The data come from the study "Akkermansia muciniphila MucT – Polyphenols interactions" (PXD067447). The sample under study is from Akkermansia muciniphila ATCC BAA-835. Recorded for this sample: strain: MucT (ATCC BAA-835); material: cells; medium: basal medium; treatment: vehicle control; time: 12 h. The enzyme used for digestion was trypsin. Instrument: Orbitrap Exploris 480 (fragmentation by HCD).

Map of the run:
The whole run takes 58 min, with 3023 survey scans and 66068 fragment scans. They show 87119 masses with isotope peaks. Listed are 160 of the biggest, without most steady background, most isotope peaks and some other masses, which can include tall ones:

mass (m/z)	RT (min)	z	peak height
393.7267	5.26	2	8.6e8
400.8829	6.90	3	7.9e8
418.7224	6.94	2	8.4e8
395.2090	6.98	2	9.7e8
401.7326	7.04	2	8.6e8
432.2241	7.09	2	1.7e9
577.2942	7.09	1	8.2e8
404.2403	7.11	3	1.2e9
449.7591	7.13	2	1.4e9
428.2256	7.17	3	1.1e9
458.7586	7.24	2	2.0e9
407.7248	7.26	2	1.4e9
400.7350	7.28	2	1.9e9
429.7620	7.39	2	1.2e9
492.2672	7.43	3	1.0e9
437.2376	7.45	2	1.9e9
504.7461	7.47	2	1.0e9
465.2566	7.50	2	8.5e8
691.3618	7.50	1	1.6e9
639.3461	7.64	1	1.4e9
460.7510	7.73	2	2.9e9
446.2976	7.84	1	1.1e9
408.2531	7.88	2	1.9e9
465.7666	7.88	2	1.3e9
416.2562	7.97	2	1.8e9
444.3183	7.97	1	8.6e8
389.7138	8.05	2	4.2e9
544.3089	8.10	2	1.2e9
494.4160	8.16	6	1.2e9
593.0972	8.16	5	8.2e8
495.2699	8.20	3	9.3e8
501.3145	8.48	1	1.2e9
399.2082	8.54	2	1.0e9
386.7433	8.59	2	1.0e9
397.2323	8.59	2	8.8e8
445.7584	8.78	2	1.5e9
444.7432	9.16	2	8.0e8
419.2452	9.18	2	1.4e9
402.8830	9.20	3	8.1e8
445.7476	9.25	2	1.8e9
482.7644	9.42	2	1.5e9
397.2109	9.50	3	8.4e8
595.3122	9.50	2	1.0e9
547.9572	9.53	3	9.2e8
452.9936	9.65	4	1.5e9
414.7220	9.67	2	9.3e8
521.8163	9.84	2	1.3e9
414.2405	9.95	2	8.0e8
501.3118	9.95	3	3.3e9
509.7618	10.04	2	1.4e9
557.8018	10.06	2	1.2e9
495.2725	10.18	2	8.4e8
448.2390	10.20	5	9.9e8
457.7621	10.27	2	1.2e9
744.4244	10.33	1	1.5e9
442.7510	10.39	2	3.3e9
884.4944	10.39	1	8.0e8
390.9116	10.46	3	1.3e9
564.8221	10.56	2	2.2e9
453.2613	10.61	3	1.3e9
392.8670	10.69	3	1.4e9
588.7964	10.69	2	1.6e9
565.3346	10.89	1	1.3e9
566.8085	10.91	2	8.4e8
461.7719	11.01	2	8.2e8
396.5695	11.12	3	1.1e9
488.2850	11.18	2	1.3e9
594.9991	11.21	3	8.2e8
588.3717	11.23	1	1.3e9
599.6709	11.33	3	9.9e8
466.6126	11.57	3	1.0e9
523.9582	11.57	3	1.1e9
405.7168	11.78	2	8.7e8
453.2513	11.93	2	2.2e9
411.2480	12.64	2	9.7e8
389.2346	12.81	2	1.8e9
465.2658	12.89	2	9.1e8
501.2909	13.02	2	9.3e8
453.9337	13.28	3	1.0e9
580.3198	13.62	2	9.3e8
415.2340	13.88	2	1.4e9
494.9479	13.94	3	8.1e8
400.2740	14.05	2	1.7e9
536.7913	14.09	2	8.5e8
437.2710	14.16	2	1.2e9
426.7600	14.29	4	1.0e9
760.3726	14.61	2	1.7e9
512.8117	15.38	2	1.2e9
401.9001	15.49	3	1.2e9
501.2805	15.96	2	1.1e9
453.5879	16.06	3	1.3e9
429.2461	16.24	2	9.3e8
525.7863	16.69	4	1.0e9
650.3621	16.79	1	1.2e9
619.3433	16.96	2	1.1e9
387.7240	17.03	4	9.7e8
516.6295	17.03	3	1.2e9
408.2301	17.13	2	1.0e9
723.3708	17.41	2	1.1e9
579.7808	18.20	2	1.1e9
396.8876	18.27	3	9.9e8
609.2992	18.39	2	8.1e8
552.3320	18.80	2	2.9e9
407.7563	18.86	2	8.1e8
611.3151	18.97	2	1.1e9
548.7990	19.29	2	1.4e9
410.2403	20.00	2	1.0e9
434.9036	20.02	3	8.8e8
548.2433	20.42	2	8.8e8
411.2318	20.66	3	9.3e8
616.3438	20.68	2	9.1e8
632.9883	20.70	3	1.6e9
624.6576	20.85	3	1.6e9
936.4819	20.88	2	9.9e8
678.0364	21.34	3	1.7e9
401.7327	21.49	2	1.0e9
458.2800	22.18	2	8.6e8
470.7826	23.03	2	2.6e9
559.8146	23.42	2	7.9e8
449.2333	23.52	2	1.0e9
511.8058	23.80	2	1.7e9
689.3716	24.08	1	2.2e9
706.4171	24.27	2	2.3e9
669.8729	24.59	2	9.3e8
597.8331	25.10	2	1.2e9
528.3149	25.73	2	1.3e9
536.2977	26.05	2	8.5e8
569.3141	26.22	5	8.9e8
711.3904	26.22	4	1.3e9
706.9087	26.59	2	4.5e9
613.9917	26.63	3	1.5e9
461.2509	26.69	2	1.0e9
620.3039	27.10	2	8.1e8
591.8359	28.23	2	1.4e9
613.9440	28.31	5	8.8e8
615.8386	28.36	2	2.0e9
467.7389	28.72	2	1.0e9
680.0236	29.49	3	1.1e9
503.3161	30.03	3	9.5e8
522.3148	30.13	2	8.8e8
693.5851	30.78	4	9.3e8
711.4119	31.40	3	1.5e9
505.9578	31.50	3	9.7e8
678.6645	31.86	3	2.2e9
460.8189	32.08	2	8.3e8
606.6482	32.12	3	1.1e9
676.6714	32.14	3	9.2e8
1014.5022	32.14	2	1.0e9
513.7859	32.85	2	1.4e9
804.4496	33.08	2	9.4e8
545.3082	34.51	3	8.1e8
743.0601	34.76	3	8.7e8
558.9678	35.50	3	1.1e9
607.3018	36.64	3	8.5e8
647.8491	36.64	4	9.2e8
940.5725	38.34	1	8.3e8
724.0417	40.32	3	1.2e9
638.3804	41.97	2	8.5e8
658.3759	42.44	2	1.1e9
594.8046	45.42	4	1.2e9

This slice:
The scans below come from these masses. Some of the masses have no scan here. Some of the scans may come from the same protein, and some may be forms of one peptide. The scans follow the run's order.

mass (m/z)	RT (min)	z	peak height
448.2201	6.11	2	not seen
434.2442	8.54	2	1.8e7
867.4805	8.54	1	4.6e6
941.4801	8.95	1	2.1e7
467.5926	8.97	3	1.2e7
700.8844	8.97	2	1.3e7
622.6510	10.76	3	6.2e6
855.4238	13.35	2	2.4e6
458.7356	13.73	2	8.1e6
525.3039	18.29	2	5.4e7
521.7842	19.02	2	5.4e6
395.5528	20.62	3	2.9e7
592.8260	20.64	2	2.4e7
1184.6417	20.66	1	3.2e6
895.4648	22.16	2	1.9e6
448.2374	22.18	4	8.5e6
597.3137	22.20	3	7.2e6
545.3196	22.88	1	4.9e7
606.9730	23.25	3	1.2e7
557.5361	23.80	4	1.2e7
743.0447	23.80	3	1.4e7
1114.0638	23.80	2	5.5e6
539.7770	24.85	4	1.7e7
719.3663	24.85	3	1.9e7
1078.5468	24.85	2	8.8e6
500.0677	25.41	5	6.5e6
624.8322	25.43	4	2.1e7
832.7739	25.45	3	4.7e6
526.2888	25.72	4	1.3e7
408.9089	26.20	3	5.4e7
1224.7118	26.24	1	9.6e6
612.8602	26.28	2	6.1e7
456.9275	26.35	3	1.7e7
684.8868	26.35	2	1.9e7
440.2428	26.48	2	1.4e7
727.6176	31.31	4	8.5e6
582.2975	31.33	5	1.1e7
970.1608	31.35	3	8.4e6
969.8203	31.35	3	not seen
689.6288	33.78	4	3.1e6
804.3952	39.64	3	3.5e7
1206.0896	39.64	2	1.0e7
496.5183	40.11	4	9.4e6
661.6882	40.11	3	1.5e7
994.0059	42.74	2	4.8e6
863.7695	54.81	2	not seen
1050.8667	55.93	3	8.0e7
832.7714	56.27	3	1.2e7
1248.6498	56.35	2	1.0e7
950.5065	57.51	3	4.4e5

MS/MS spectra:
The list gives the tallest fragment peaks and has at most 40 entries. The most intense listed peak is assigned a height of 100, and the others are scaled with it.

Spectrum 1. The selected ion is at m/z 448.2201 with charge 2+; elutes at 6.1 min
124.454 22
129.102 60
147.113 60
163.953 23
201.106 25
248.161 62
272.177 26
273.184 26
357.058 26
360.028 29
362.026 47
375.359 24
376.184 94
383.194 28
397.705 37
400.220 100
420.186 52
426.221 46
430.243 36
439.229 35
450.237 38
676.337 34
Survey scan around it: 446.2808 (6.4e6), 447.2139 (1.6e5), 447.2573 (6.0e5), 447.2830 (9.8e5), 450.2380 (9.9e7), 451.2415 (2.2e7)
Interpreted peaks: no assignments
Rank 1: none found

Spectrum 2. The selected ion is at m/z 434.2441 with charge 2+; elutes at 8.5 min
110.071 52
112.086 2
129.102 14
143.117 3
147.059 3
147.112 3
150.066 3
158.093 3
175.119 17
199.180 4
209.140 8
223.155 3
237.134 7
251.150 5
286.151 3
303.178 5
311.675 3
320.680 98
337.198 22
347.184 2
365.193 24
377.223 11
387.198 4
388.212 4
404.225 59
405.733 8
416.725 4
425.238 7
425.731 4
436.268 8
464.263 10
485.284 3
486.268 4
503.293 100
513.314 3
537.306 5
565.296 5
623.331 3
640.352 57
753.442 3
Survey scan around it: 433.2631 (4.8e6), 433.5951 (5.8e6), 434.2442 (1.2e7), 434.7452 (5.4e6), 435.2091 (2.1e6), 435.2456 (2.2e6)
Interpreted peaks: 175.119 [y1] | 303.178 [y2] | 404.225 [y3] | 503.293 [y4] | 640.352 [y5] | 320.680 [y5^2] | 753.442 [y6] | 377.223 [y6^2] | 405.733 [y7^2] | 365.193 [b4] | 464.263 [b5] | 347.184 [b7^2] | 158.093 [y1-NH3] | 286.151 [y2-NH3] | 387.198 [y3-NH3] | 485.284 [y4-H2O] | 486.268 [y4-NH3] | 623.331 [y5-NH3] | 311.675 [y5-H2O^2] | 337.198 [a4] | 436.268 [a5] | 425.238 [prec-H2O^2] | 425.731 [prec-NH3^2] | 209.140 [int(HV-CO)] | 223.155 [int(LH-CO)] | 237.134 [int(HV)] | 251.150 [int(LH)] | 110.071 [immonium H] | 112.086 [immonium R-NH3]
Rank 1: GGLHVTQR
Estimated probability: 99%
From: Putative substrate-binding protein of aliphatic sulfonate ABC transporter (Amuc_0409, B2UND5)

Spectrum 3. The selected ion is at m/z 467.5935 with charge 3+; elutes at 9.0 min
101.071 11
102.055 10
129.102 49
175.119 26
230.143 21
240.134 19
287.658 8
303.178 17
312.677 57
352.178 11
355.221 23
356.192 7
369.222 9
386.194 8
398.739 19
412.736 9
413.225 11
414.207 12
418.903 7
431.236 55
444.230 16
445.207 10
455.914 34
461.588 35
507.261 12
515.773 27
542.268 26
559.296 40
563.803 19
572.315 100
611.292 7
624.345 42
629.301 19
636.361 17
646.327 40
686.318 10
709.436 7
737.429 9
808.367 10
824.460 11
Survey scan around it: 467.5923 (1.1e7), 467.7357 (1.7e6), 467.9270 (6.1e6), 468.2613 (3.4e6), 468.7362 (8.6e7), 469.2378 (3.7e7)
Interpreted peaks: 175.119 [y1] | 303.178 [y2] | 431.236 [y3] | 559.296 [y4] | 646.327 [y5] | 515.773 [y8^2] | 572.315 [y9^2] | 636.361 [y10^2] | 414.207 [y3-NH3] | 542.268 [y4-NH3] | 629.301 [y5-NH3] | 507.261 [y8-NH3^2] | 563.803 [y9-NH3^2] | 240.134 [b2-H2O] | 624.345 [b5-H2O] | 312.677 [b5-H2O^2] | 737.429 [b6-H2O] | 369.222 [b6-H2O^2] | 824.460 [b7-H2O] | 412.736 [b7-H2O^2] | 413.225 [b7-NH3^2] | 102.055 [a1] | 461.588 [prec-H2O^3] | 101.071 [immonium Q]
Rank 1: EKIRDLSQQQR
Estimated probability: 99%
From: Uncharacterized protein (Amuc_1149, B2UR90)

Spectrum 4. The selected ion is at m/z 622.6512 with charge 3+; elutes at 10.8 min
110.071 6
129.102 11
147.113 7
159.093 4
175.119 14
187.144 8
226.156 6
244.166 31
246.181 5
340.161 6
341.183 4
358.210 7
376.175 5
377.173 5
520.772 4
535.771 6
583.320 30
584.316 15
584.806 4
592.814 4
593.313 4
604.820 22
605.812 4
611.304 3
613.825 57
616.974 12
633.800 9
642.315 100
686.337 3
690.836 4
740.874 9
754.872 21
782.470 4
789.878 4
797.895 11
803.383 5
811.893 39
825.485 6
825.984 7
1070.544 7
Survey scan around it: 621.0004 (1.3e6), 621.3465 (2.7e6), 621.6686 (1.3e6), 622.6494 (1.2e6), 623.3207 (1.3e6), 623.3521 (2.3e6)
Interpreted peaks: 147.113 [y1] | 244.166 [y2] | 358.210 [y3] | 583.320 [y5] | 584.316 [b6] | 520.772 [b9^2] | 584.806 [b10^2] | 642.315 [b11^2] | 690.836 [b12^2] | 754.872 [b13^2] | 811.893 [b14^2] | 129.102 [y1-H2O] | 226.156 [y2-H2O] | 341.183 [y3-NH3] | 633.800 [b11-NH3^2] | 803.383 [b14-NH3^2] | 616.974 [prec-NH3^3] | 340.161 [int(PQN)] | 159.093 [immonium W]
Rank 1: RASTPAWNRQDPQNPK
Estimated probability: 99%
From: Sulfatase-modifying factor enzyme-like domain-containing protein (Amuc_0993, B2UQT6)

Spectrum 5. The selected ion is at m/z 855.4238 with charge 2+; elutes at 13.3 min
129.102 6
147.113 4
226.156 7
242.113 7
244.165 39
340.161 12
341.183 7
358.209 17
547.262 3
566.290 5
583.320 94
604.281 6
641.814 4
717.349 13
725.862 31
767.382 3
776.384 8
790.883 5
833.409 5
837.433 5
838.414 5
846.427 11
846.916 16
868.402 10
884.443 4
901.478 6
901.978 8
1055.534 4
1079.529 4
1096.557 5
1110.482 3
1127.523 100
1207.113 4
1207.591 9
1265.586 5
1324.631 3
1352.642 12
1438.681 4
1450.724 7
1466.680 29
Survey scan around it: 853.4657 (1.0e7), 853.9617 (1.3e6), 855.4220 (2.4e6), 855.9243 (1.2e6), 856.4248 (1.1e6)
Against scan 4, the neutral mass is about 156.10 Da lighter. Recurring here: scan 4's y1, y2, y3 and y5.
Interpreted peaks: 147.113 [y1] | 244.165 [y2] | 358.209 [y3] | 583.320 [y5] | 1096.557 [y9] | 641.814 [y10^2] | 1450.724 [y12] | 725.862 [y12^2] | 776.384 [y13^2] | 884.443 [b8] | 1127.523 [b10] | 1352.642 [b12] | 1466.680 [b13] | 129.102 [y1-H2O] | 226.156 [y2-H2O] | 341.183 [y3-NH3] | 566.290 [y5-NH3] | 1079.529 [y9-NH3] | 717.349 [y12-NH3^2] | 767.382 [y13-H2O^2] | 242.113 [b3-H2O] | 604.281 [b11-NH3^2] | 1438.681 [a13] | 846.916 [prec-NH3^2] | 340.161 [int(PQN)]
Rank 1: ASTPAWNRQDPQNPK
Estimated probability: 99%
From: Sulfatase-modifying factor enzyme-like domain-containing protein (Amuc_0993, B2UQT6)

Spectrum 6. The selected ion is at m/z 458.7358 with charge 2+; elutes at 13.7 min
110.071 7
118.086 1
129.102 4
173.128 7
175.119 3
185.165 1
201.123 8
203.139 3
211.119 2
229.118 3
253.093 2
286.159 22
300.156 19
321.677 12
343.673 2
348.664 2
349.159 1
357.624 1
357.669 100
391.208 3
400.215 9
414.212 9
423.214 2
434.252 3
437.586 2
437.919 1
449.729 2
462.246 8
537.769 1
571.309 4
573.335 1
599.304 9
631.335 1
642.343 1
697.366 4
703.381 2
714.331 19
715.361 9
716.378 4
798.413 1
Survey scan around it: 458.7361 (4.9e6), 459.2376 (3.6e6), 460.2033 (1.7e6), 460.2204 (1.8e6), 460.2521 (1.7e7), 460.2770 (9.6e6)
Interpreted peaks: 203.139 [y2] | 423.214 [y7^2] | 462.246 [b4] | 599.304 [b5] | 300.156 [b5^2] | 714.331 [b6] | 357.669 [b6^2] | 414.212 [b7^2] | 211.119 [b2-NH3] | 348.664 [b6-H2O^2] | 349.159 [b6-NH3^2] | 434.252 [a4] | 571.309 [a5] | 449.729 [prec-H2O^2] | 201.123 [int(DL-CO)] | 229.118 [int(DL)] | 253.093 [int(HD)] | 391.208 [int(RSF)] | 110.071 [immonium H]
Rank 1: ARSFHDLA
Estimated probability: 98%
From: ADP-L-glycero-D-manno-heptose-6-epimerase (hldD, B2UQ57)

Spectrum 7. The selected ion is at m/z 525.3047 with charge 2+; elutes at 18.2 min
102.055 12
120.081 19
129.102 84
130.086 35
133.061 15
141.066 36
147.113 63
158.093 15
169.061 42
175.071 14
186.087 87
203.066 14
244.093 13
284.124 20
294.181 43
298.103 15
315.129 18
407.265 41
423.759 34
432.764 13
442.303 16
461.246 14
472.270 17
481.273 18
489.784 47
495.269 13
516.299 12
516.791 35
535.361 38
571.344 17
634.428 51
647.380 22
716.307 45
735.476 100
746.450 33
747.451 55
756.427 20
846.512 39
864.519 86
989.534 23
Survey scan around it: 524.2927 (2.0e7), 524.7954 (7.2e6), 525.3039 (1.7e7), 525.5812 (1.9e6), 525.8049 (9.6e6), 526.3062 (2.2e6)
Interpreted peaks: 147.113 [y1] | 294.181 [y2] | 407.265 [y3] | 535.361 [y4] | 634.428 [y5] | 735.476 [y6] | 864.519 [y7] | 432.764 [y7^2] | 489.784 [y8^2] | 186.087 [b2] | 315.129 [b3] | 756.427 [b7] | 129.102 [y1-H2O] | 130.086 [y1-NH3] | 846.512 [y7-H2O] | 423.759 [y7-H2O^2] | 481.273 [y8-NH3^2] | 169.061 [b2-NH3] | 298.103 [b3-NH3] | 158.093 [a2] | 516.299 [prec-H2O^2] | 516.791 [prec-NH3^2] | 244.093 [int(NE)] | 442.303 [int(TVKL)] | 102.055 [immonium E] | 120.081 [immonium F]
Rank 1: ANETVKLFK
Estimated probability: 99%
From: ADP-L-glycero-D-manno-heptose-6-epimerase (hldD, B2UQ57)

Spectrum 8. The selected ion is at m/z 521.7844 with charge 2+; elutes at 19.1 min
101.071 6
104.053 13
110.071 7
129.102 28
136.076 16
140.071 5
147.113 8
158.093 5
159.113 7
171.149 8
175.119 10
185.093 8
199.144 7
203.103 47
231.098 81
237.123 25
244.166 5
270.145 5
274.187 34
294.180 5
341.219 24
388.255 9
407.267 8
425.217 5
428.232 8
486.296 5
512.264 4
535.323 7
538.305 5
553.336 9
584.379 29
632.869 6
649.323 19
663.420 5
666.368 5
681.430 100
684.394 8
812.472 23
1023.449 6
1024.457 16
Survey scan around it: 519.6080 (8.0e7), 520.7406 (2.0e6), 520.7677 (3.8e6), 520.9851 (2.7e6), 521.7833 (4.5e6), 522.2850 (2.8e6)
Interpreted peaks: 147.113 [y1] | 388.255 [y3] | 244.166 [y4^2] | 584.379 [y5] | 681.430 [y6] | 341.219 [y6^2] | 812.472 [y7] | 231.098 [b2] | 129.102 [y1-H2O] | 203.103 [a2] | 294.180 [int(PPV)] | 407.267 [int(PPVI)] | 535.323 [int(PPVIQ)] | 101.071 [immonium Q] | 104.053 [immonium M]
Rank 1: TEMPPVIQK
Estimated probability: 99%
From: Uncharacterized protein (Amuc_0131, B2ULT1)

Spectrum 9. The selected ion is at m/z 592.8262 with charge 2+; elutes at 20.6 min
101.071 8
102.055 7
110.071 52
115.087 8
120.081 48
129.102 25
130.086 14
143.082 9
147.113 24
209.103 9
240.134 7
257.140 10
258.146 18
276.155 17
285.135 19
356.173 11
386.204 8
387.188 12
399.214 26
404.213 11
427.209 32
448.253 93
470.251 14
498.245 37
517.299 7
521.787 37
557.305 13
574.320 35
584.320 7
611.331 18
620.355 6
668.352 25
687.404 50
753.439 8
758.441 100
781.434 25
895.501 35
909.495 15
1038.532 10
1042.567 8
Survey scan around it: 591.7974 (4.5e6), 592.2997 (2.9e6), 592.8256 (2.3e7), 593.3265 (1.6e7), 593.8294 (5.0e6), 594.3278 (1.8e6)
Interpreted peaks: 147.113 [y1] | 276.155 [y2] | 404.213 [y3] | 517.299 [y4] | 574.320 [y5] | 687.404 [y6] | 758.441 [y7] | 895.501 [y8] | 448.253 [y8^2] | 1042.567 [y9] | 521.787 [y9^2] | 557.305 [y10^2] | 143.082 [b2] | 427.209 [b4] | 498.245 [b5] | 611.331 [b6] | 668.352 [b7] | 781.434 [b8] | 909.495 [b9] | 1038.532 [b10] | 129.102 [y1-H2O] | 130.086 [y1-NH3] | 258.146 [y2-H2O] | 386.204 [y3-H2O] | 387.188 [y3-NH3] | 115.087 [a2] | 399.214 [a4] | 470.251 [a5] | 753.439 [a8] | 209.103 [int(HA)] | 257.140 [int(FH-CO)] | 285.135 [int(FH)] | 356.173 [int(AFH)] | 101.071 [immonium Q] | 102.055 [immonium E] | 110.071 [immonium H] | 120.081 [immonium F]
Rank 1: AAFHALGLQEK
Estimated probability: 99%
From: ADP-L-glycero-D-manno-heptose-6-epimerase (hldD, B2UQ57)

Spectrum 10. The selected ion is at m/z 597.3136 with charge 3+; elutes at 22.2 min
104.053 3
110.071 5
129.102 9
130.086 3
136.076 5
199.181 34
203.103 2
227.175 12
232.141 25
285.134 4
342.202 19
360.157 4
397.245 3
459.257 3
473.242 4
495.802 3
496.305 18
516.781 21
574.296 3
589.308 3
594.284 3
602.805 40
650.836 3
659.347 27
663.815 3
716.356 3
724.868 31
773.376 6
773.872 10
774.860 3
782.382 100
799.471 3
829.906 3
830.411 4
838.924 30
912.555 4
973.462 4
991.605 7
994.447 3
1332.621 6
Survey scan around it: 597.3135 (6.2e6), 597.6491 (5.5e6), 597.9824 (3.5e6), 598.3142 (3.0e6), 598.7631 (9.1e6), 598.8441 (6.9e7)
Interpreted peaks: 232.141 [y2] | 589.308 [y5] | 516.781 [y9^2] | 574.296 [y10^2] | 602.805 [y11^2] | 659.347 [y12^2] | 724.868 [y13^2] | 782.382 [y14^2] | 838.924 [y15^2] | 227.175 [b2] | 342.202 [b3] | 473.242 [b4] | 650.836 [y12-NH3^2] | 716.356 [y13-NH3^2] | 773.376 [y14-H2O^2] | 773.872 [y14-NH3^2] | 830.411 [y15-NH3^2] | 199.181 [a2] | 360.157 [int(LDM)] | 104.053 [immonium M]
Rank 1: ILDMIGDSSIRKNDGR
Estimated probability: 99%
From: Uncharacterized protein (Amuc_1149, B2UR90)

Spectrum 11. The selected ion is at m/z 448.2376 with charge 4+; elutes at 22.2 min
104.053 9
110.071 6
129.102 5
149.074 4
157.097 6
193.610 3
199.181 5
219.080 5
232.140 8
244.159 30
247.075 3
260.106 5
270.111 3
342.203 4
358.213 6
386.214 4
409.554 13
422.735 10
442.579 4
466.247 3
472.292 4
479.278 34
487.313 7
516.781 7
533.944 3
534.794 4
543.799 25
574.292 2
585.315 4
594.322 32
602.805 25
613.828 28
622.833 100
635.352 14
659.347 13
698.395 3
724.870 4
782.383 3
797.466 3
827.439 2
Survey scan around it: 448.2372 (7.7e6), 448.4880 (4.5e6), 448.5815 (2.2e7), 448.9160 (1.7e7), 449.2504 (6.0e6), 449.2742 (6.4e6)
Same neutral mass as scan 10, at another charge and at about the same time. Recurring here: scan 10's b3, y2, y9^2, y10^2, y11^2, y12^2, y13^2 and y14^2.
Interpreted peaks: 232.140 [y2] | 516.781 [y9^2] | 574.292 [y10^2] | 602.805 [y11^2] | 659.347 [y12^2] | 724.870 [y13^2] | 782.383 [y14^2] | 342.203 [b3] | 199.181 [a2] | 104.053 [immonium M]
Rank 1: ILDMIGDSSIRKNDGR
Estimated probability: 90%
From: Uncharacterized protein (Amuc_1149, B2UR90)

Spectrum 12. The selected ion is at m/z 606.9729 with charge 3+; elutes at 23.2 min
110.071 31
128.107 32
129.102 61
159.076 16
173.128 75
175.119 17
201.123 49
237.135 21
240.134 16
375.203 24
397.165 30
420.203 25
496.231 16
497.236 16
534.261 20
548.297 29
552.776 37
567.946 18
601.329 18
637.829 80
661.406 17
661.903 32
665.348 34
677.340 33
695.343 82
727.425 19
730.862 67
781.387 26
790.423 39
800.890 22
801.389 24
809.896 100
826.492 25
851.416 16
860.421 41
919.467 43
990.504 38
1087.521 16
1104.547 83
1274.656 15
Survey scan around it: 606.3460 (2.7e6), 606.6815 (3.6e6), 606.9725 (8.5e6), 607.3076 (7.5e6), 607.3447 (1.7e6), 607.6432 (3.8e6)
Interpreted peaks: no assignments
Rank 1: no reliable match

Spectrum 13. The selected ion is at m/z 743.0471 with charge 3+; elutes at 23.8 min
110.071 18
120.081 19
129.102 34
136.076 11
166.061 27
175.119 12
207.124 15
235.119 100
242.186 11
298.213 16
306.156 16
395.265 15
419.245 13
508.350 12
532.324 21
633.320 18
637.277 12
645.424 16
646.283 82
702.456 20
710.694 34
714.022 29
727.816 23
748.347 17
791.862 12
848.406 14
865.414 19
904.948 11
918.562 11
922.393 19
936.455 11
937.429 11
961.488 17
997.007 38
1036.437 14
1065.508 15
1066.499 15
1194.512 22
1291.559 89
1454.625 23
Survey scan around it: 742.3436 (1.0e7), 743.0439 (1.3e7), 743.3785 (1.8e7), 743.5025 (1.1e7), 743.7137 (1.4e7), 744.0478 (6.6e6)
Interpreted peaks: 175.119 [y1] | 633.320 [y5] | 748.347 [y6] | 922.393 [y7] | 1036.437 [y8] | 1194.512 [y10] | 1291.559 [y11] | 646.283 [y11^2] | 1454.625 [y12] | 727.816 [y12^2] | 791.862 [y13^2] | 848.406 [y14^2] | 904.948 [y15^2] | 961.488 [y16^2] | 997.007 [y17^2] | 710.694 [y18^3] | 235.119 [b2] | 306.156 [b3] | 419.245 [b4] | 532.324 [b5] | 637.277 [y11-H2O^2] | 918.562 [b8-H2O] | 207.124 [a2] | 242.186 [int(LK)] | 298.213 [int(ALL)] | 110.071 [immonium H] | 136.076 [immonium Y]
Rank 1: PHALLLKYPGTNC[Propionamide]DVETER
Estimated probability: 90%
From: Phosphoribosylformylglycinamidine synthase (Amuc_0535, B2UP03)

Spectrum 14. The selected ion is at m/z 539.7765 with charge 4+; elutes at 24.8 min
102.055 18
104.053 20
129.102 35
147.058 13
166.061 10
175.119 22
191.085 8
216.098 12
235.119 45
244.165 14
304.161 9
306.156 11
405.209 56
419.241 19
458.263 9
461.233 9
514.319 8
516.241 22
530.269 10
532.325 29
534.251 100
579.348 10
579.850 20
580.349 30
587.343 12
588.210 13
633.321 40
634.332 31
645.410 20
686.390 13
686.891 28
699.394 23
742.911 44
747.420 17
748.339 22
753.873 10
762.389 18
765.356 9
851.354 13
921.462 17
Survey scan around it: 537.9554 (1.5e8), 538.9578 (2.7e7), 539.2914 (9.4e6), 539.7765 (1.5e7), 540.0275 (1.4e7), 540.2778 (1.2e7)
Relative to scan 13, this peptide measures about 71.04 Da lighter. Recurring here: that scan's b2, b3, b4, b5, y1, y5 and y6. Moved by the same mass: that scan's y7 to 851.354.
Interpreted peaks: 175.119 [y1] | 304.161 [y2] | 405.209 [y3] | 534.251 [y4] | 633.321 [y5] | 748.339 [y6] | 851.354 [y7] | 235.119 [b2] | 306.156 [b3] | 419.241 [b4] | 532.325 [b5] | 645.410 [b6] | 762.389 [b14^2] | 516.241 [y4-H2O] | 587.343 [b11-H2O^2] | 753.873 [b14-NH3^2] | 216.098 [int(TN)] | 588.210 [int(PGTNCD)] | 102.055 [immonium E]
Rank 1: PHALLLKYPGTNCDVETER
Estimated probability: 99%
From: Phosphoribosylformylglycinamidine synthase (Amuc_0535, B2UP03)

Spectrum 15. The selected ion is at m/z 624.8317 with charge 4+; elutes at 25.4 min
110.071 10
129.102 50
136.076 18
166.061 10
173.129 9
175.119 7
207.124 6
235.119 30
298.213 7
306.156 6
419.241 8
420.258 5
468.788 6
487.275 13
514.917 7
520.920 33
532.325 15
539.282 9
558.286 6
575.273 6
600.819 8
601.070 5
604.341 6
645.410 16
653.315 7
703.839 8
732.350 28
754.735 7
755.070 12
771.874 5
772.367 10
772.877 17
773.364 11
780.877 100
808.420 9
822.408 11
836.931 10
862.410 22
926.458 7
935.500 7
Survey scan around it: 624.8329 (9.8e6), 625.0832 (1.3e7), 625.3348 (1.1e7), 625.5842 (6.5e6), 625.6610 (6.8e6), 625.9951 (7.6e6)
Against scan 14, this peptide measures about 340.22 Da heavier. Shared peaks include that scan's b2, b3, b4, b5, b6 and y1.
Interpreted peaks: 175.119 [y1] | 487.275 [y8^2] | 653.315 [y11^2] | 703.839 [y12^2] | 732.350 [y13^2] | 780.877 [y14^2] | 520.920 [y14^3] | 862.410 [y15^2] | 575.273 [y15^3] | 926.458 [y16^2] | 754.735 [y20^3] | 235.119 [b2] | 306.156 [b3] | 419.241 [b4] | 532.325 [b5] | 645.410 [b6] | 468.788 [b8^2] | 771.874 [y14-H2O^2] | 772.367 [y14-NH3^2] | 207.124 [a2] | 298.213 [int(ALL)] | 110.071 [immonium H] | 136.076 [immonium Y] | 755.070 [y20^3 isotope]
Rank 1: PHALLLKYPGTNCDVETERALR
Estimated probability: 99%
From: Phosphoribosylformylglycinamidine synthase (Amuc_0535, B2UP03)

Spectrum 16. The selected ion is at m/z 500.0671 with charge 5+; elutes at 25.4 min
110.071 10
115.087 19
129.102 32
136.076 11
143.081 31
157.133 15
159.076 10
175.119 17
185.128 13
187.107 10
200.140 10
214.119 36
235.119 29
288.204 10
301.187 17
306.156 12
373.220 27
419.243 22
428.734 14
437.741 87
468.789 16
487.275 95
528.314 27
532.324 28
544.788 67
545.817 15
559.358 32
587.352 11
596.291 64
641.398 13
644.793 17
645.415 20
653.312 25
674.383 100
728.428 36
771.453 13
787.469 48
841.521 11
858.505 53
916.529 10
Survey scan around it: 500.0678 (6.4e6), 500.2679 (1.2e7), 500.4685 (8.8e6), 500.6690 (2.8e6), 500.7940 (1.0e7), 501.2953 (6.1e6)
Same neutral mass as scan 15, at another charge and at about the same time. Recurring here: scan 15's b2, b3, b4, b5, b8^2, y1, y8^2 and y11^2.
Interpreted peaks: 175.119 [y1] | 288.204 [y2] | 373.220 [y6^2] | 437.741 [y7^2] | 487.275 [y8^2] | 544.788 [y9^2] | 596.291 [y10^2] | 653.312 [y11^2] | 235.119 [b2] | 306.156 [b3] | 419.243 [b4] | 532.324 [b5] | 468.789 [b8^2] | 428.734 [y7-H2O^2] | 157.133 [int(AL-CO)] | 159.076 [int(GT)] | 185.128 [int(AL)] | 110.071 [immonium H] | 136.076 [immonium Y]
Rank 1: PHALLLKYPGTNCDVETERALR
Estimated probability: 99%
From: Phosphoribosylformylglycinamidine synthase (Amuc_0535, B2UP03)
Likely also present: AAALDSALIR [z=2] - 143.081 [b2] | 214.119 [b3] | 559.358 [y5] | 674.383 [y6] | 787.469 [y7] | 858.505 [y8]

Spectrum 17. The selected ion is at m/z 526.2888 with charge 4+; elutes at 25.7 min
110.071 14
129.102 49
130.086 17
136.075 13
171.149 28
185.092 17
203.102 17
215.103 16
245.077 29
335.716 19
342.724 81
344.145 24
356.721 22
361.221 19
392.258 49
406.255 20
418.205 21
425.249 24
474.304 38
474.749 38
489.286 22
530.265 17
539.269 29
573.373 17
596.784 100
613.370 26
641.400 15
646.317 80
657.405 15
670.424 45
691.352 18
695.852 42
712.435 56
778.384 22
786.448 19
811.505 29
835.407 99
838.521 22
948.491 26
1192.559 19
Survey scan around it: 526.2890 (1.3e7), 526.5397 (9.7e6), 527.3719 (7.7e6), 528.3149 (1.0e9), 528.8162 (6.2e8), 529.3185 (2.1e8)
Interpreted peaks: 691.352 [y5] | 778.384 [y6] | 835.407 [y7] | 418.205 [y7^2] | 948.491 [y8] | 474.749 [y8^2] | 539.269 [y9^2] | 1192.559 [y10] | 596.784 [y10^2] | 646.317 [y11^2] | 695.852 [y12^2] | 613.370 [b6] | 712.435 [b7] | 356.721 [b7^2] | 811.505 [b8] | 406.255 [b8^2] | 530.265 [y9-H2O^2] | 215.103 [int(VD)] | 245.077 [int(DE)] | 344.145 [int(VDE)]
Rank 1: AGKKDLVVVDELGSSDKWR
Estimated probability: 99%
From: ADP-L-glycero-D-manno-heptose-6-epimerase (hldD, B2UQ57)
Likely also present: TTEPYGKKNPFPAPVLSVR [z=4] - 203.102 [b2] | 361.221 [y3] | 474.304 [y4] | 573.373 [y5] | 670.424 [y6]

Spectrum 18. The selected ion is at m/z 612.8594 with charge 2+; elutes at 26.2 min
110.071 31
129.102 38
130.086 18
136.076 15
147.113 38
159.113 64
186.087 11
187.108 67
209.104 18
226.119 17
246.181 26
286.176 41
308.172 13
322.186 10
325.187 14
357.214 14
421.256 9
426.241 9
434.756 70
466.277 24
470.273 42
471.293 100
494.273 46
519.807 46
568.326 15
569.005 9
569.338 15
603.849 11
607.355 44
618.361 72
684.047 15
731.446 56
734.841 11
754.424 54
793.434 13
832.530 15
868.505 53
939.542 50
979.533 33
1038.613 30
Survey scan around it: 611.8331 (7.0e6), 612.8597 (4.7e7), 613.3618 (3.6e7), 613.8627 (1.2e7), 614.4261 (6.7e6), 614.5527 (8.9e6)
Interpreted peaks: 147.113 [y1] | 246.181 [y2] | 471.293 [y4] | 618.361 [y5] | 731.446 [y6] | 868.505 [y7] | 434.756 [y7^2] | 939.542 [y8] | 470.273 [y8^2] | 1038.613 [y9] | 519.807 [y9^2] | 569.338 [y10^2] | 187.108 [b2] | 286.176 [b3] | 357.214 [b4] | 494.273 [b5] | 607.355 [b6] | 754.424 [b7] | 426.241 [b8^2] | 979.533 [b9] | 129.102 [y1-H2O] | 130.086 [y1-NH3] | 159.113 [a2] | 466.277 [a5] | 603.849 [prec-H2O^2] | 209.104 [int(AH)] | 226.119 [int(PQ)] | 308.172 [int(VAH)] | 322.186 [int(AHI)] | 325.187 [int(PQV)] | 421.256 [int(VAHI)] | 110.071 [immonium H]
Rank 1: SVVAHIFPQVK
Estimated probability: 99%
From: ADP-L-glycero-D-manno-heptose-6-epimerase (hldD, B2UQ57)

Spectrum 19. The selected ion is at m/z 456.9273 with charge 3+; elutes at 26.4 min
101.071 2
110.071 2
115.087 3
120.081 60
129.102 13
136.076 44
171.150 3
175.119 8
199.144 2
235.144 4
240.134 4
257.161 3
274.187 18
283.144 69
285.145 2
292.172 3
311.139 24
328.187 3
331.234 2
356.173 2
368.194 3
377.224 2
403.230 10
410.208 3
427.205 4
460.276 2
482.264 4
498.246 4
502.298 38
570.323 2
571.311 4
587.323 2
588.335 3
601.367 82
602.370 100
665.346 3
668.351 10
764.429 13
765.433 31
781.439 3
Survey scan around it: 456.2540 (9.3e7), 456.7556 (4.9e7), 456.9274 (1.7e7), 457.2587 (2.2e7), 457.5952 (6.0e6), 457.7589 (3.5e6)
Against scan 9, this peptide measures about 184.12 Da heavier. Recurring here: scan 9's b4, b5, b7 and b8. Shifted by that mass: that scan's y1 to 331.234 (y3 here), y2 to 460.276 (y4 here), y3 to 588.335 (y5 here).
Interpreted peaks: 331.234 [y3] | 460.276 [y4] | 588.335 [y5] | 427.205 [b4] | 498.246 [b5] | 668.351 [b7] | 781.439 [b8] | 570.323 [y5-H2O] | 571.311 [y5-NH3] | 115.087 [a2] | 101.071 [immonium Q] | 110.071 [immonium H] | 120.081 [immonium F]
Rank 1: AAFHALGLQEKIA
Estimated probability: 95%
From: ADP-L-glycero-D-manno-heptose-6-epimerase (hldD, B2UQ57)

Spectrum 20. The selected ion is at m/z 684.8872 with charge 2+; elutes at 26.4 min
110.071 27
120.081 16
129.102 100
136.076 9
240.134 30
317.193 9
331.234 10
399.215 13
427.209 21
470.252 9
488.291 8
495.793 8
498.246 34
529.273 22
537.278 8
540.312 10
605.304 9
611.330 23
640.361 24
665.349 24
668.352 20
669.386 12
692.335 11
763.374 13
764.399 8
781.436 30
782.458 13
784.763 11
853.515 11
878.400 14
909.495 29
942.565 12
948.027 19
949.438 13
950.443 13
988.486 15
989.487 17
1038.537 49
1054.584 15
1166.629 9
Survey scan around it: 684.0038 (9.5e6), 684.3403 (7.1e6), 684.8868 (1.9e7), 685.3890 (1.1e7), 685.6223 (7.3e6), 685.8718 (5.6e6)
Same neutral mass as scan 19, at another charge and at about the same time. Recurring here: that scan's b4, b5, b7, b8 and y3.
Interpreted peaks: 331.234 [y3] | 942.565 [y9] | 540.312 [y10^2] | 427.209 [b4] | 498.246 [b5] | 611.330 [b6] | 668.352 [b7] | 781.436 [b8] | 909.495 [b9] | 1038.537 [b10] | 1166.629 [b11] | 640.361 [b12^2] | 853.515 [y8-H2O] | 399.215 [a4] | 470.252 [a5] | 110.071 [immonium H] | 120.081 [immonium F]
Rank 1: AAFHALGLQEKIA
Estimated probability: 99%
From: ADP-L-glycero-D-manno-heptose-6-epimerase (hldD, B2UQ57)

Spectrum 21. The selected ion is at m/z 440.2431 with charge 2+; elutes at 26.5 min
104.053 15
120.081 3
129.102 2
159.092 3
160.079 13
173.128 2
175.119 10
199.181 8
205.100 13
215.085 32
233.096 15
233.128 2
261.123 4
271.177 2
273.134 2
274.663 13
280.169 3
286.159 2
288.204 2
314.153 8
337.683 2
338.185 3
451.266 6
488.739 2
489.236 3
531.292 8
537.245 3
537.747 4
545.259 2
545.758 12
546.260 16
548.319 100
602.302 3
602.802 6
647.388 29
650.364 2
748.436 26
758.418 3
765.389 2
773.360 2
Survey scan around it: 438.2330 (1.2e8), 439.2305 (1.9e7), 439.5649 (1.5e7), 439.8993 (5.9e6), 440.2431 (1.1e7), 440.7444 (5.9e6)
Interpreted peaks: 175.119 [y1] | 288.204 [y2] | 451.266 [y3] | 548.319 [y4] | 274.663 [y4^2] | 647.388 [y5] | 748.436 [y6] | 233.096 [b2] | 271.177 [y2-NH3] | 531.292 [y4-NH3] | 215.085 [b2-H2O] | 314.153 [b3-H2O] | 205.100 [a2] | 233.128 [int(PY-CO)] | 261.123 [int(PY)] | 104.053 [immonium M]
Rank 1: MTVPYIR
Estimated probability: 99%
From: Uncharacterized protein (Amuc_1149, B2UR90)

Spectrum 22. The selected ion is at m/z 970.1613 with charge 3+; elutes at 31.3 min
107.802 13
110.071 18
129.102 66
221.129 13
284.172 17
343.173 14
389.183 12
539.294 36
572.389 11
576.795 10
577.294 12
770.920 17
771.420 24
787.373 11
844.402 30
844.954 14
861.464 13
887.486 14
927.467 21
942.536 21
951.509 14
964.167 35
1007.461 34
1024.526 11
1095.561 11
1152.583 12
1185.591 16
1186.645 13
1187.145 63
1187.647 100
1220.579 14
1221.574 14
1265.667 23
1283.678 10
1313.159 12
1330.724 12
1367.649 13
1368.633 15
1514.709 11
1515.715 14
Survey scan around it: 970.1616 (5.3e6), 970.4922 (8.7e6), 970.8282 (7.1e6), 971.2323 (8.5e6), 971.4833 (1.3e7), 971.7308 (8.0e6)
Interpreted peaks: 284.172 [y2] | 787.373 [y6] | 844.402 [y7] | 1007.461 [y8] | 1220.579 [y10] | 1367.649 [y11] | 1514.709 [y12] | 343.173 [b3] | 539.294 [b5] | 861.464 [b8] | 1024.526 [b9] | 1095.561 [b10] | 1152.583 [b11] | 576.795 [b11^2] | 1265.667 [b12] | 770.920 [b14^2] | 129.102 [y1-H2O] | 389.183 [int(PQY)] | 110.071 [immonium H] | 577.294 [b11^2 isotope] | 771.420 [b14^2 isotope] | 1221.574 [y10 isotope] | 1515.715 [y12 isotope]
Rank 1: EGRPVPPQYAGLKFFNVYGPNEYHK selected as M+1
Estimated probability: 85%
From: ADP-L-glycero-D-manno-heptose-6-epimerase (hldD, B2UQ57)

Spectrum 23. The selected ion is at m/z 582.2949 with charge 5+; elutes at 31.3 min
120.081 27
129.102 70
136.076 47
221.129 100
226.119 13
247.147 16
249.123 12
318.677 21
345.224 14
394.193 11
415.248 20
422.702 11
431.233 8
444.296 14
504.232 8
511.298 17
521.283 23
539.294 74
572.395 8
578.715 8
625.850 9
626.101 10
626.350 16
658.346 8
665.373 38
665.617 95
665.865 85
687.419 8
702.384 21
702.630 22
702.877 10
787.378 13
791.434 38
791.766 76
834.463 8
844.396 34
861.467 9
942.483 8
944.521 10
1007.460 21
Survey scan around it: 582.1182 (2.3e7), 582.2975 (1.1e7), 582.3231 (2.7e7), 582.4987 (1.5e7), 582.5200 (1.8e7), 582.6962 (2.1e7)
Interpreted peaks: 787.378 [y6] | 394.193 [y6^2] | 844.396 [y7] | 422.702 [y7^2] | 1007.460 [y8] | 504.232 [y8^2] | 942.483 [y16^2] | 539.294 [b5] | 318.677 [b6^2] | 861.467 [b8] | 431.233 [b8^2] | 129.102 [y1-H2O] | 521.283 [b5-H2O] | 511.298 [a5] | 120.081 [immonium F] | 136.076 [immonium Y]
Rank 1: EGRPVPPQYAGLKFFNVYGPNEYHK
Estimated probability: 90%
From: ADP-L-glycero-D-manno-heptose-6-epimerase (hldD, B2UQ57)
Likely also present: TFSAKPQEVERKWYVIDAADKVLGR [z=5] - 249.123 [b2] | 345.224 [y3] | 444.296 [y4] | 687.419 [y6] | 944.521 [y9]

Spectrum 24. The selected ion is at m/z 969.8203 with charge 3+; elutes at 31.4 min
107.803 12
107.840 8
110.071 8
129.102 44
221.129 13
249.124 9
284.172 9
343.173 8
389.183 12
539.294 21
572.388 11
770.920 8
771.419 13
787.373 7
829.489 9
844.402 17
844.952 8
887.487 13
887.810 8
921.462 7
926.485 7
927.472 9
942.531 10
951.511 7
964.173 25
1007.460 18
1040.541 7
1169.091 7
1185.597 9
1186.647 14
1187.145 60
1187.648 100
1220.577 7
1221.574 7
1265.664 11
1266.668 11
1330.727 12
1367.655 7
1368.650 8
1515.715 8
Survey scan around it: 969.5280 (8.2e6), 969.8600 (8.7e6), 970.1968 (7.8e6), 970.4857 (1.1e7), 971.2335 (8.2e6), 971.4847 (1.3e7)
Same neutral mass as scan 23, at another charge and at about the same time. The peaks in common include that scan's b5, y6, y7 and y8.
Interpreted peaks: 284.172 [y2] | 787.373 [y6] | 844.402 [y7] | 1007.460 [y8] | 1220.577 [y10] | 343.173 [b3] | 539.294 [b5] | 1265.664 [b12] | 770.920 [b14^2] | 129.102 [y1-H2O] | 389.183 [int(PQY)] | 110.071 [immonium H] | 771.419 [b14^2 isotope] | 1221.574 [y10 isotope] | 1266.668 [b12 isotope]
Rank 1: EGRPVPPQYAGLKFFNVYGPNEYHK
Estimated probability: 90%
From: ADP-L-glycero-D-manno-heptose-6-epimerase (hldD, B2UQ57)

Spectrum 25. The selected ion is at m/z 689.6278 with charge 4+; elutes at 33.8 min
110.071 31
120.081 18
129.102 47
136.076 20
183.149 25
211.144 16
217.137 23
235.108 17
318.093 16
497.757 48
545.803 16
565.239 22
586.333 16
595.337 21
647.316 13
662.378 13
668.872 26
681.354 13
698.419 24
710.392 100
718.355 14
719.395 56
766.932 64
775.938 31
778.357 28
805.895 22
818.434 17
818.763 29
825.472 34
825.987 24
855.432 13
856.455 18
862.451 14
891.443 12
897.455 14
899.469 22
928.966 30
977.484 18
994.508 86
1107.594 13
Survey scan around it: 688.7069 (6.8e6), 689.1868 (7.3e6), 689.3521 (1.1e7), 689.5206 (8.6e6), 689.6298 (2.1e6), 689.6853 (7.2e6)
Interpreted peaks: no assignments
Rank 1: no confident match

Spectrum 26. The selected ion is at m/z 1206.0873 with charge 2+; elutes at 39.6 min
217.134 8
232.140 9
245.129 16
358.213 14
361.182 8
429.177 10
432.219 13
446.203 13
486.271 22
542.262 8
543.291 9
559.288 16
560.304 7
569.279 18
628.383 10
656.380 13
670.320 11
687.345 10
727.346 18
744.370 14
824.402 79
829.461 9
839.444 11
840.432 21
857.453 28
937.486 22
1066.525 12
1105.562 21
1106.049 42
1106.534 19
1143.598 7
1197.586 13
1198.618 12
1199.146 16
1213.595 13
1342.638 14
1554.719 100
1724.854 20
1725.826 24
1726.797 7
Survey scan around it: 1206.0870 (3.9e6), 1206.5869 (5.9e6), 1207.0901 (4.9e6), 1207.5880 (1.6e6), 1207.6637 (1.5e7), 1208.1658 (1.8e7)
Interpreted peaks: 232.140 [y2] | 361.182 [y3] | 432.219 [y4] | 569.279 [y5] | 727.346 [y7] | 824.402 [y8] | 937.486 [y9] | 1066.525 [y10] | 1213.595 [y11] | 1342.638 [y12] | 1554.719 [y14] | 446.203 [b4] | 559.288 [b5] | 687.345 [b6] | 744.370 [b7] | 857.453 [b8] | 429.177 [b4-NH3] | 542.262 [b5-NH3] | 670.320 [b6-NH3] | 839.444 [b8-H2O] | 840.432 [b8-NH3] | 829.461 [a8] | 217.134 [int(PF-CO)] | 245.129 [int(PF)] | 358.213 [int(PFL)] | 486.271 [int(PFLQ)] | 543.291 [int(PFLQG)] | 656.380 [int(PFLQGL)]
Rank 1: NSPFLQGLPDEFELPSAHAEGR
Estimated probability: 99%
From: Phosphoribosylformylglycinamidine synthase (Amuc_0535, B2UP03)

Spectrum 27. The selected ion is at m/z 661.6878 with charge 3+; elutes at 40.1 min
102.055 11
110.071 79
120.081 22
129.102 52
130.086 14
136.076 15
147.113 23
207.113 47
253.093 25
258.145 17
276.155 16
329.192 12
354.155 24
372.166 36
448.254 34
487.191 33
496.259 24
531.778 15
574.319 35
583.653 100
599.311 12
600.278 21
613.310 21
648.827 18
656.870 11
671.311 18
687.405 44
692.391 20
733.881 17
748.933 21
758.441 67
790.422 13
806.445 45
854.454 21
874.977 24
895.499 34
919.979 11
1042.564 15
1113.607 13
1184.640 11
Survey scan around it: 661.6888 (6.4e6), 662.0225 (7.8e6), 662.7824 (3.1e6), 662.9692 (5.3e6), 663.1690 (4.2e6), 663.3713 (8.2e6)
Relative to scan 9, the neutral mass is about 798.40 Da heavier. Recurring here: that scan's y1, y2, y5, y6, y7, y8, y8^2 and y9.
Interpreted peaks: 147.113 [y1] | 276.155 [y2] | 574.319 [y5] | 687.405 [y6] | 758.441 [y7] | 895.499 [y8] | 448.254 [y8^2] | 1042.564 [y9] | 1113.607 [y10] | 1184.640 [y11] | 656.870 [y12^2] | 692.391 [y13^2] | 748.933 [y14^2] | 806.445 [y15^2] | 874.977 [y16^2] | 583.653 [y16^3] | 372.166 [b3] | 487.191 [b4] | 600.278 [b5] | 671.311 [b6] | 613.310 [b11^2] | 648.827 [b12^2] | 733.881 [b14^2] | 790.422 [b15^2] | 854.454 [b16^2] | 129.102 [y1-H2O] | 130.086 [y1-NH3] | 258.145 [y2-H2O] | 354.155 [b3-H2O] | 207.113 [a2] | 253.093 [int(HD)] | 102.055 [immonium E] | 110.071 [immonium H] | 120.081 [immonium F]
Rank 1: SFHDLAKAAFHALGLQEK
Estimated probability: 99%
From: ADP-L-glycero-D-manno-heptose-6-epimerase (hldD, B2UQ57)

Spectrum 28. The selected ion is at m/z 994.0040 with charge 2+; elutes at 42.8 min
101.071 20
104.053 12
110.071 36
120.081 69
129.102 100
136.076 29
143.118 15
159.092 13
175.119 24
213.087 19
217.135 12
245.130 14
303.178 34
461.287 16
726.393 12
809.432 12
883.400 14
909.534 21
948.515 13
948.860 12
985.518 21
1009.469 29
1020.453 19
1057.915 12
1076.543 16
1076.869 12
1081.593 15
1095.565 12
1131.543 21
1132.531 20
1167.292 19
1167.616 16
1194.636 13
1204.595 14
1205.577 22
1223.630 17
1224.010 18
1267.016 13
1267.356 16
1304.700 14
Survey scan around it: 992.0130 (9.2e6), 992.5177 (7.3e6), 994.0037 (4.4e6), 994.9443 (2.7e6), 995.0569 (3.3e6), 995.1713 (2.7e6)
Interpreted peaks: no assignments
Rank 1: no confident match

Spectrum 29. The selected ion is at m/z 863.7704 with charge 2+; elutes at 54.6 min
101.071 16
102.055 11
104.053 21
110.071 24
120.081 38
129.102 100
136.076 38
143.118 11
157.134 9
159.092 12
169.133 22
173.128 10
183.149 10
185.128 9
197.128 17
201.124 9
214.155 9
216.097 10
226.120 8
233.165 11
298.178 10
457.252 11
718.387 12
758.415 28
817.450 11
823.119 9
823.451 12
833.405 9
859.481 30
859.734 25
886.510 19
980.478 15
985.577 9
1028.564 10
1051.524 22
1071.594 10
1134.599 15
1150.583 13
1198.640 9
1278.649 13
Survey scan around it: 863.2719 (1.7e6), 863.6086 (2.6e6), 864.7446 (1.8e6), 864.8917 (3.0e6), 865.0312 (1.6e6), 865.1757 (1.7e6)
Interpreted peaks: no assignments
Rank 1: no confident match

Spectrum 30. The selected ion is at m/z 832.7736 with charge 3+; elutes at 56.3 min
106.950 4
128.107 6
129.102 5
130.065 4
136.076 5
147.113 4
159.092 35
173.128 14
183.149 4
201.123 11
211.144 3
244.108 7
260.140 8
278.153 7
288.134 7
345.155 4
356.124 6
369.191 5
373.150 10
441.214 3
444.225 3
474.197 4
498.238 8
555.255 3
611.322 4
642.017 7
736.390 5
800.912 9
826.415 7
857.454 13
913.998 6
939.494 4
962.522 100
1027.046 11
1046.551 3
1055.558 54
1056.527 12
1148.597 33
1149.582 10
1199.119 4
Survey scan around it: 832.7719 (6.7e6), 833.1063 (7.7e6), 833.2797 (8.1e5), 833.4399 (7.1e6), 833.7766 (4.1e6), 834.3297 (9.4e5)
Interpreted peaks: 147.113 [y1] | 278.153 [y2] | 441.214 [y3] | 498.238 [y4] | 611.322 [y5] | 826.415 [y8] | 939.494 [y9] | 736.390 [y14^2] | 800.912 [y15^2] | 857.454 [y16^2] | 913.998 [y17^2] | 962.522 [y18^2] | 1027.046 [y19^2] | 1055.558 [y20^2] | 1148.597 [y21^2] | 1199.119 [y22^2] | 201.123 [b2] | 444.225 [b4] | 129.102 [y1-H2O] | 1046.551 [y20-H2O^2] | 369.191 [b3-H2O] | 555.255 [b5-H2O] | 173.128 [a2] | 183.149 [int(PI-CO)] | 211.144 [int(PI)] | 244.108 [int(WG)] | 260.140 [int(TW-CO)] | 288.134 [int(TW)] | 345.155 [int(TWG)] | 373.150 [int(WGE)] | 474.197 [int(TWGE)] | 136.076 [immonium Y] | 159.092 [immonium W]
Rank 1: VTWGEPIIEAARAYLGSALGYMK
Estimated probability: 99%
From: 2-oxoisovalerate dehydrogenase subunit alpha (Amuc_0887, B2UQI5)

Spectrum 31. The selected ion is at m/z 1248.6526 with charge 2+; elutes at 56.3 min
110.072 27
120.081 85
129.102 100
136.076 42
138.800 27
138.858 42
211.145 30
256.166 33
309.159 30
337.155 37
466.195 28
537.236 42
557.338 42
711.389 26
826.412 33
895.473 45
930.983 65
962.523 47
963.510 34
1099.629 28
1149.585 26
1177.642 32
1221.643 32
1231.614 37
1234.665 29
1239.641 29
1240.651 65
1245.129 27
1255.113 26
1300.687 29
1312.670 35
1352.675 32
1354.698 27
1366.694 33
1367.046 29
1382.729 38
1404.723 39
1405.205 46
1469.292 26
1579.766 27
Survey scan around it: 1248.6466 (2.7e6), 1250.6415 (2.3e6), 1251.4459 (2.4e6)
Interpreted peaks: 826.412 [y8] | 962.523 [y18^2] | 129.102 [y1-H2O] | 1312.670 [y12-NH3] | 1382.729 [y13-H2O] | 1149.585 [b11-H2O] | 1239.641 [prec-H2O^2] | 136.076 [immonium Y]
Rank 1: VTWGEPIIEAARAYLGSALGYMK
Estimated probability: 60%
From: 2-oxoisovalerate dehydrogenase subunit alpha (Amuc_0887, B2UQI5), if the peptide is right

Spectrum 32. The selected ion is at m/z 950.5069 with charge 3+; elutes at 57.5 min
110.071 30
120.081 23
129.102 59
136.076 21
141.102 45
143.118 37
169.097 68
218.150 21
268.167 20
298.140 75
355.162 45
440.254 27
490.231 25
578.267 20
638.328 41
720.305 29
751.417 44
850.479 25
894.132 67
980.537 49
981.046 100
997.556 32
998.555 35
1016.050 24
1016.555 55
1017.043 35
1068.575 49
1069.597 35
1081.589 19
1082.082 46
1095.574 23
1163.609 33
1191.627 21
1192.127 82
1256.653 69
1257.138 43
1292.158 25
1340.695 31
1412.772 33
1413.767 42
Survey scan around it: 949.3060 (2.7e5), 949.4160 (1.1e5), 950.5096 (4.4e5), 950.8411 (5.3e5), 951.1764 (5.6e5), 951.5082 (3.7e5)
Interpreted peaks: 218.150 [y2] | 638.328 [y6] | 751.417 [y7] | 850.479 [y8] | 997.556 [y9] | 1068.575 [y10] | 1412.772 [y14] | 980.537 [y19^2] | 1016.050 [y20^2] | 1081.589 [y21^2] | 1191.627 [y23^2] | 268.167 [b3] | 129.102 [y1-H2O] | 143.118 [a2] | 298.140 [int(PAE)] | 355.162 [int(PAEG)] | 110.071 [immonium H] | 120.081 [immonium F] | 136.076 [immonium Y] | 981.046 [y19^2 isotope] | 998.555 [y9 isotope] | 1016.555 [y20^2 isotope] | 1082.082 [y21^2 isotope] | 1413.767 [y14 isotope]
Rank 1: GLPAEGYMAPISHLGSTVAFVIGCLFAK
Estimated probability: 90%
From: 2-oxoisovalerate dehydrogenase subunit alpha (Amuc_0887, B2UQI5)

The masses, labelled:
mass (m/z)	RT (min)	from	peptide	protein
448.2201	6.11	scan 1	unassigned	-
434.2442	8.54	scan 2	GGLHVTQR	Putative substrate-binding protein of aliphatic sulfonate ABC transporter (B2UND5)
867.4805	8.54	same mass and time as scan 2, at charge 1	GGLHVTQR	Putative substrate-binding protein of aliphatic sulfonate ABC transporter (B2UND5)
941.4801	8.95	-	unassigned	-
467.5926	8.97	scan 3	EKIRDLSQQQR	Uncharacterized protein (B2UR90)
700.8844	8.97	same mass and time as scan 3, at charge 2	EKIRDLSQQQR	Uncharacterized protein (B2UR90)
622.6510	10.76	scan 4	RASTPAWNRQDPQNPK	Sulfatase-modifying factor enzyme-like domain-containing protein (B2UQT6)
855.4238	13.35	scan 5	ASTPAWNRQDPQNPK	Sulfatase-modifying factor enzyme-like domain-containing protein (B2UQT6)
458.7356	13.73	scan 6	ARSFHDLA	hldD
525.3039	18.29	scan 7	ANETVKLFK	hldD
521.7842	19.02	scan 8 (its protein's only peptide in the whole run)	TEMPPVIQK	Uncharacterized protein (B2ULT1) (rests on one peptide)
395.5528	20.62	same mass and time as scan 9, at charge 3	AAFHALGLQEK	hldD
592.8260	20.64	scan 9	AAFHALGLQEK	hldD
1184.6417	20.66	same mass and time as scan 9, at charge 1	AAFHALGLQEK	hldD
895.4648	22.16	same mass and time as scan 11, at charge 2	ILDMIGDSSIRKNDGR	Uncharacterized protein (B2UR90)
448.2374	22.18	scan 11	ILDMIGDSSIRKNDGR	Uncharacterized protein (B2UR90)
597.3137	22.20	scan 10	ILDMIGDSSIRKNDGR	Uncharacterized protein (B2UR90)
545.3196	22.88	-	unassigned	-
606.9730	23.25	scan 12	unassigned	-
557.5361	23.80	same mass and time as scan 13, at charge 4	PHALLLKYPGTNC[Propionamide]DVETER	Phosphoribosylformylglycinamidine synthase (B2UP03)
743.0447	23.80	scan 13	PHALLLKYPGTNC[Propionamide]DVETER	Phosphoribosylformylglycinamidine synthase (B2UP03)
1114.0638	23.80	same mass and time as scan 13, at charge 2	PHALLLKYPGTNC[Propionamide]DVETER	Phosphoribosylformylglycinamidine synthase (B2UP03)
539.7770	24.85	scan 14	PHALLLKYPGTNCDVETER	Phosphoribosylformylglycinamidine synthase (B2UP03)
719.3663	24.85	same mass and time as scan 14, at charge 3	PHALLLKYPGTNCDVETER	Phosphoribosylformylglycinamidine synthase (B2UP03)
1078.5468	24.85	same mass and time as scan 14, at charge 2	PHALLLKYPGTNCDVETER	Phosphoribosylformylglycinamidine synthase (B2UP03)
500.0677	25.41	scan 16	PHALLLKYPGTNCDVETERALR	Phosphoribosylformylglycinamidine synthase (B2UP03)
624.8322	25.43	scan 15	PHALLLKYPGTNCDVETERALR	Phosphoribosylformylglycinamidine synthase (B2UP03)
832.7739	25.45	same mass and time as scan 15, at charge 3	PHALLLKYPGTNCDVETERALR	Phosphoribosylformylglycinamidine synthase (B2UP03)
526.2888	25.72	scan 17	AGKKDLVVVDELGSSDKWR	hldD
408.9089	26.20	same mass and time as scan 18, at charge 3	SVVAHIFPQVK	hldD
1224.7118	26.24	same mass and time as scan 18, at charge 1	SVVAHIFPQVK	hldD
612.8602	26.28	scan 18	SVVAHIFPQVK	hldD
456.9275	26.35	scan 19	AAFHALGLQEKIA	hldD
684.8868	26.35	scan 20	AAFHALGLQEKIA	hldD
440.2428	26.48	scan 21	MTVPYIR	Uncharacterized protein (B2UR90)
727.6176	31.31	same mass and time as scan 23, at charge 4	EGRPVPPQYAGLKFFNVYGPNEYHK	hldD
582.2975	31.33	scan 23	EGRPVPPQYAGLKFFNVYGPNEYHK	hldD
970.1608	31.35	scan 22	EGRPVPPQYAGLKFFNVYGPNEYHK selected as M+1	hldD
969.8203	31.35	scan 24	EGRPVPPQYAGLKFFNVYGPNEYHK	hldD
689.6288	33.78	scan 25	unassigned	-
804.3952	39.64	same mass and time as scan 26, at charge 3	NSPFLQGLPDEFELPSAHAEGR	Phosphoribosylformylglycinamidine synthase (B2UP03)
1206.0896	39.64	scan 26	NSPFLQGLPDEFELPSAHAEGR	Phosphoribosylformylglycinamidine synthase (B2UP03)
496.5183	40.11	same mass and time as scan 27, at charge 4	SFHDLAKAAFHALGLQEK	hldD
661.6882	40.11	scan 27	SFHDLAKAAFHALGLQEK	hldD
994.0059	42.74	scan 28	unassigned	-
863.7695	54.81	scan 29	unassigned	-
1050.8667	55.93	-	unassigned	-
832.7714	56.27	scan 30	VTWGEPIIEAARAYLGSALGYMK	2-oxoisovalerate dehydrogenase subunit alpha (B2UQI5)
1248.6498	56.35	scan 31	VTWGEPIIEAARAYLGSALGYMK (uncertain)	2-oxoisovalerate dehydrogenase subunit alpha (B2UQI5), if the peptide is right
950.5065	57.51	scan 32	GLPAEGYMAPISHLGSTVAFVIGCLFAK	2-oxoisovalerate dehydrogenase subunit alpha (B2UQI5)

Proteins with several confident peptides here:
- Scans 3, 10, 11 and 21: 3 peptides of Uncharacterized protein (Amuc_1149, B2UR90). These scans cover residues 28-38, 85-91 and 175-190 of its 192 residues.
- Scans 4 and 5: 2 peptides of Sulfatase-modifying factor enzyme-like domain-containing protein (Amuc_0993, B2UQT6). These scans cover residues 348-363 of its 401 residues.
- Scans 6, 7, 9, 17, 18, 19, 20, 22, 23, 24 and 27: 8 peptides of ADP-L-glycero-D-manno-heptose-6-epimerase (hldD, B2UQ57). These scans cover residues 22-40, 160-184, 189-208 and 253-274 of its 328 residues.
- Scans 13, 14, 15, 16 and 26: 3 peptides of Phosphoribosylformylglycinamidine synthase (Amuc_0535, B2UP03). These scans cover residues 2-23 and 130-151 of its 235 residues.
- Scans 30 and 32: 2 peptides of 2-oxoisovalerate dehydrogenase subunit alpha (Amuc_0887, B2UQI5). These scans cover residues 59-81 and 90-117 of its 312 residues. Scan 31 may belong here too.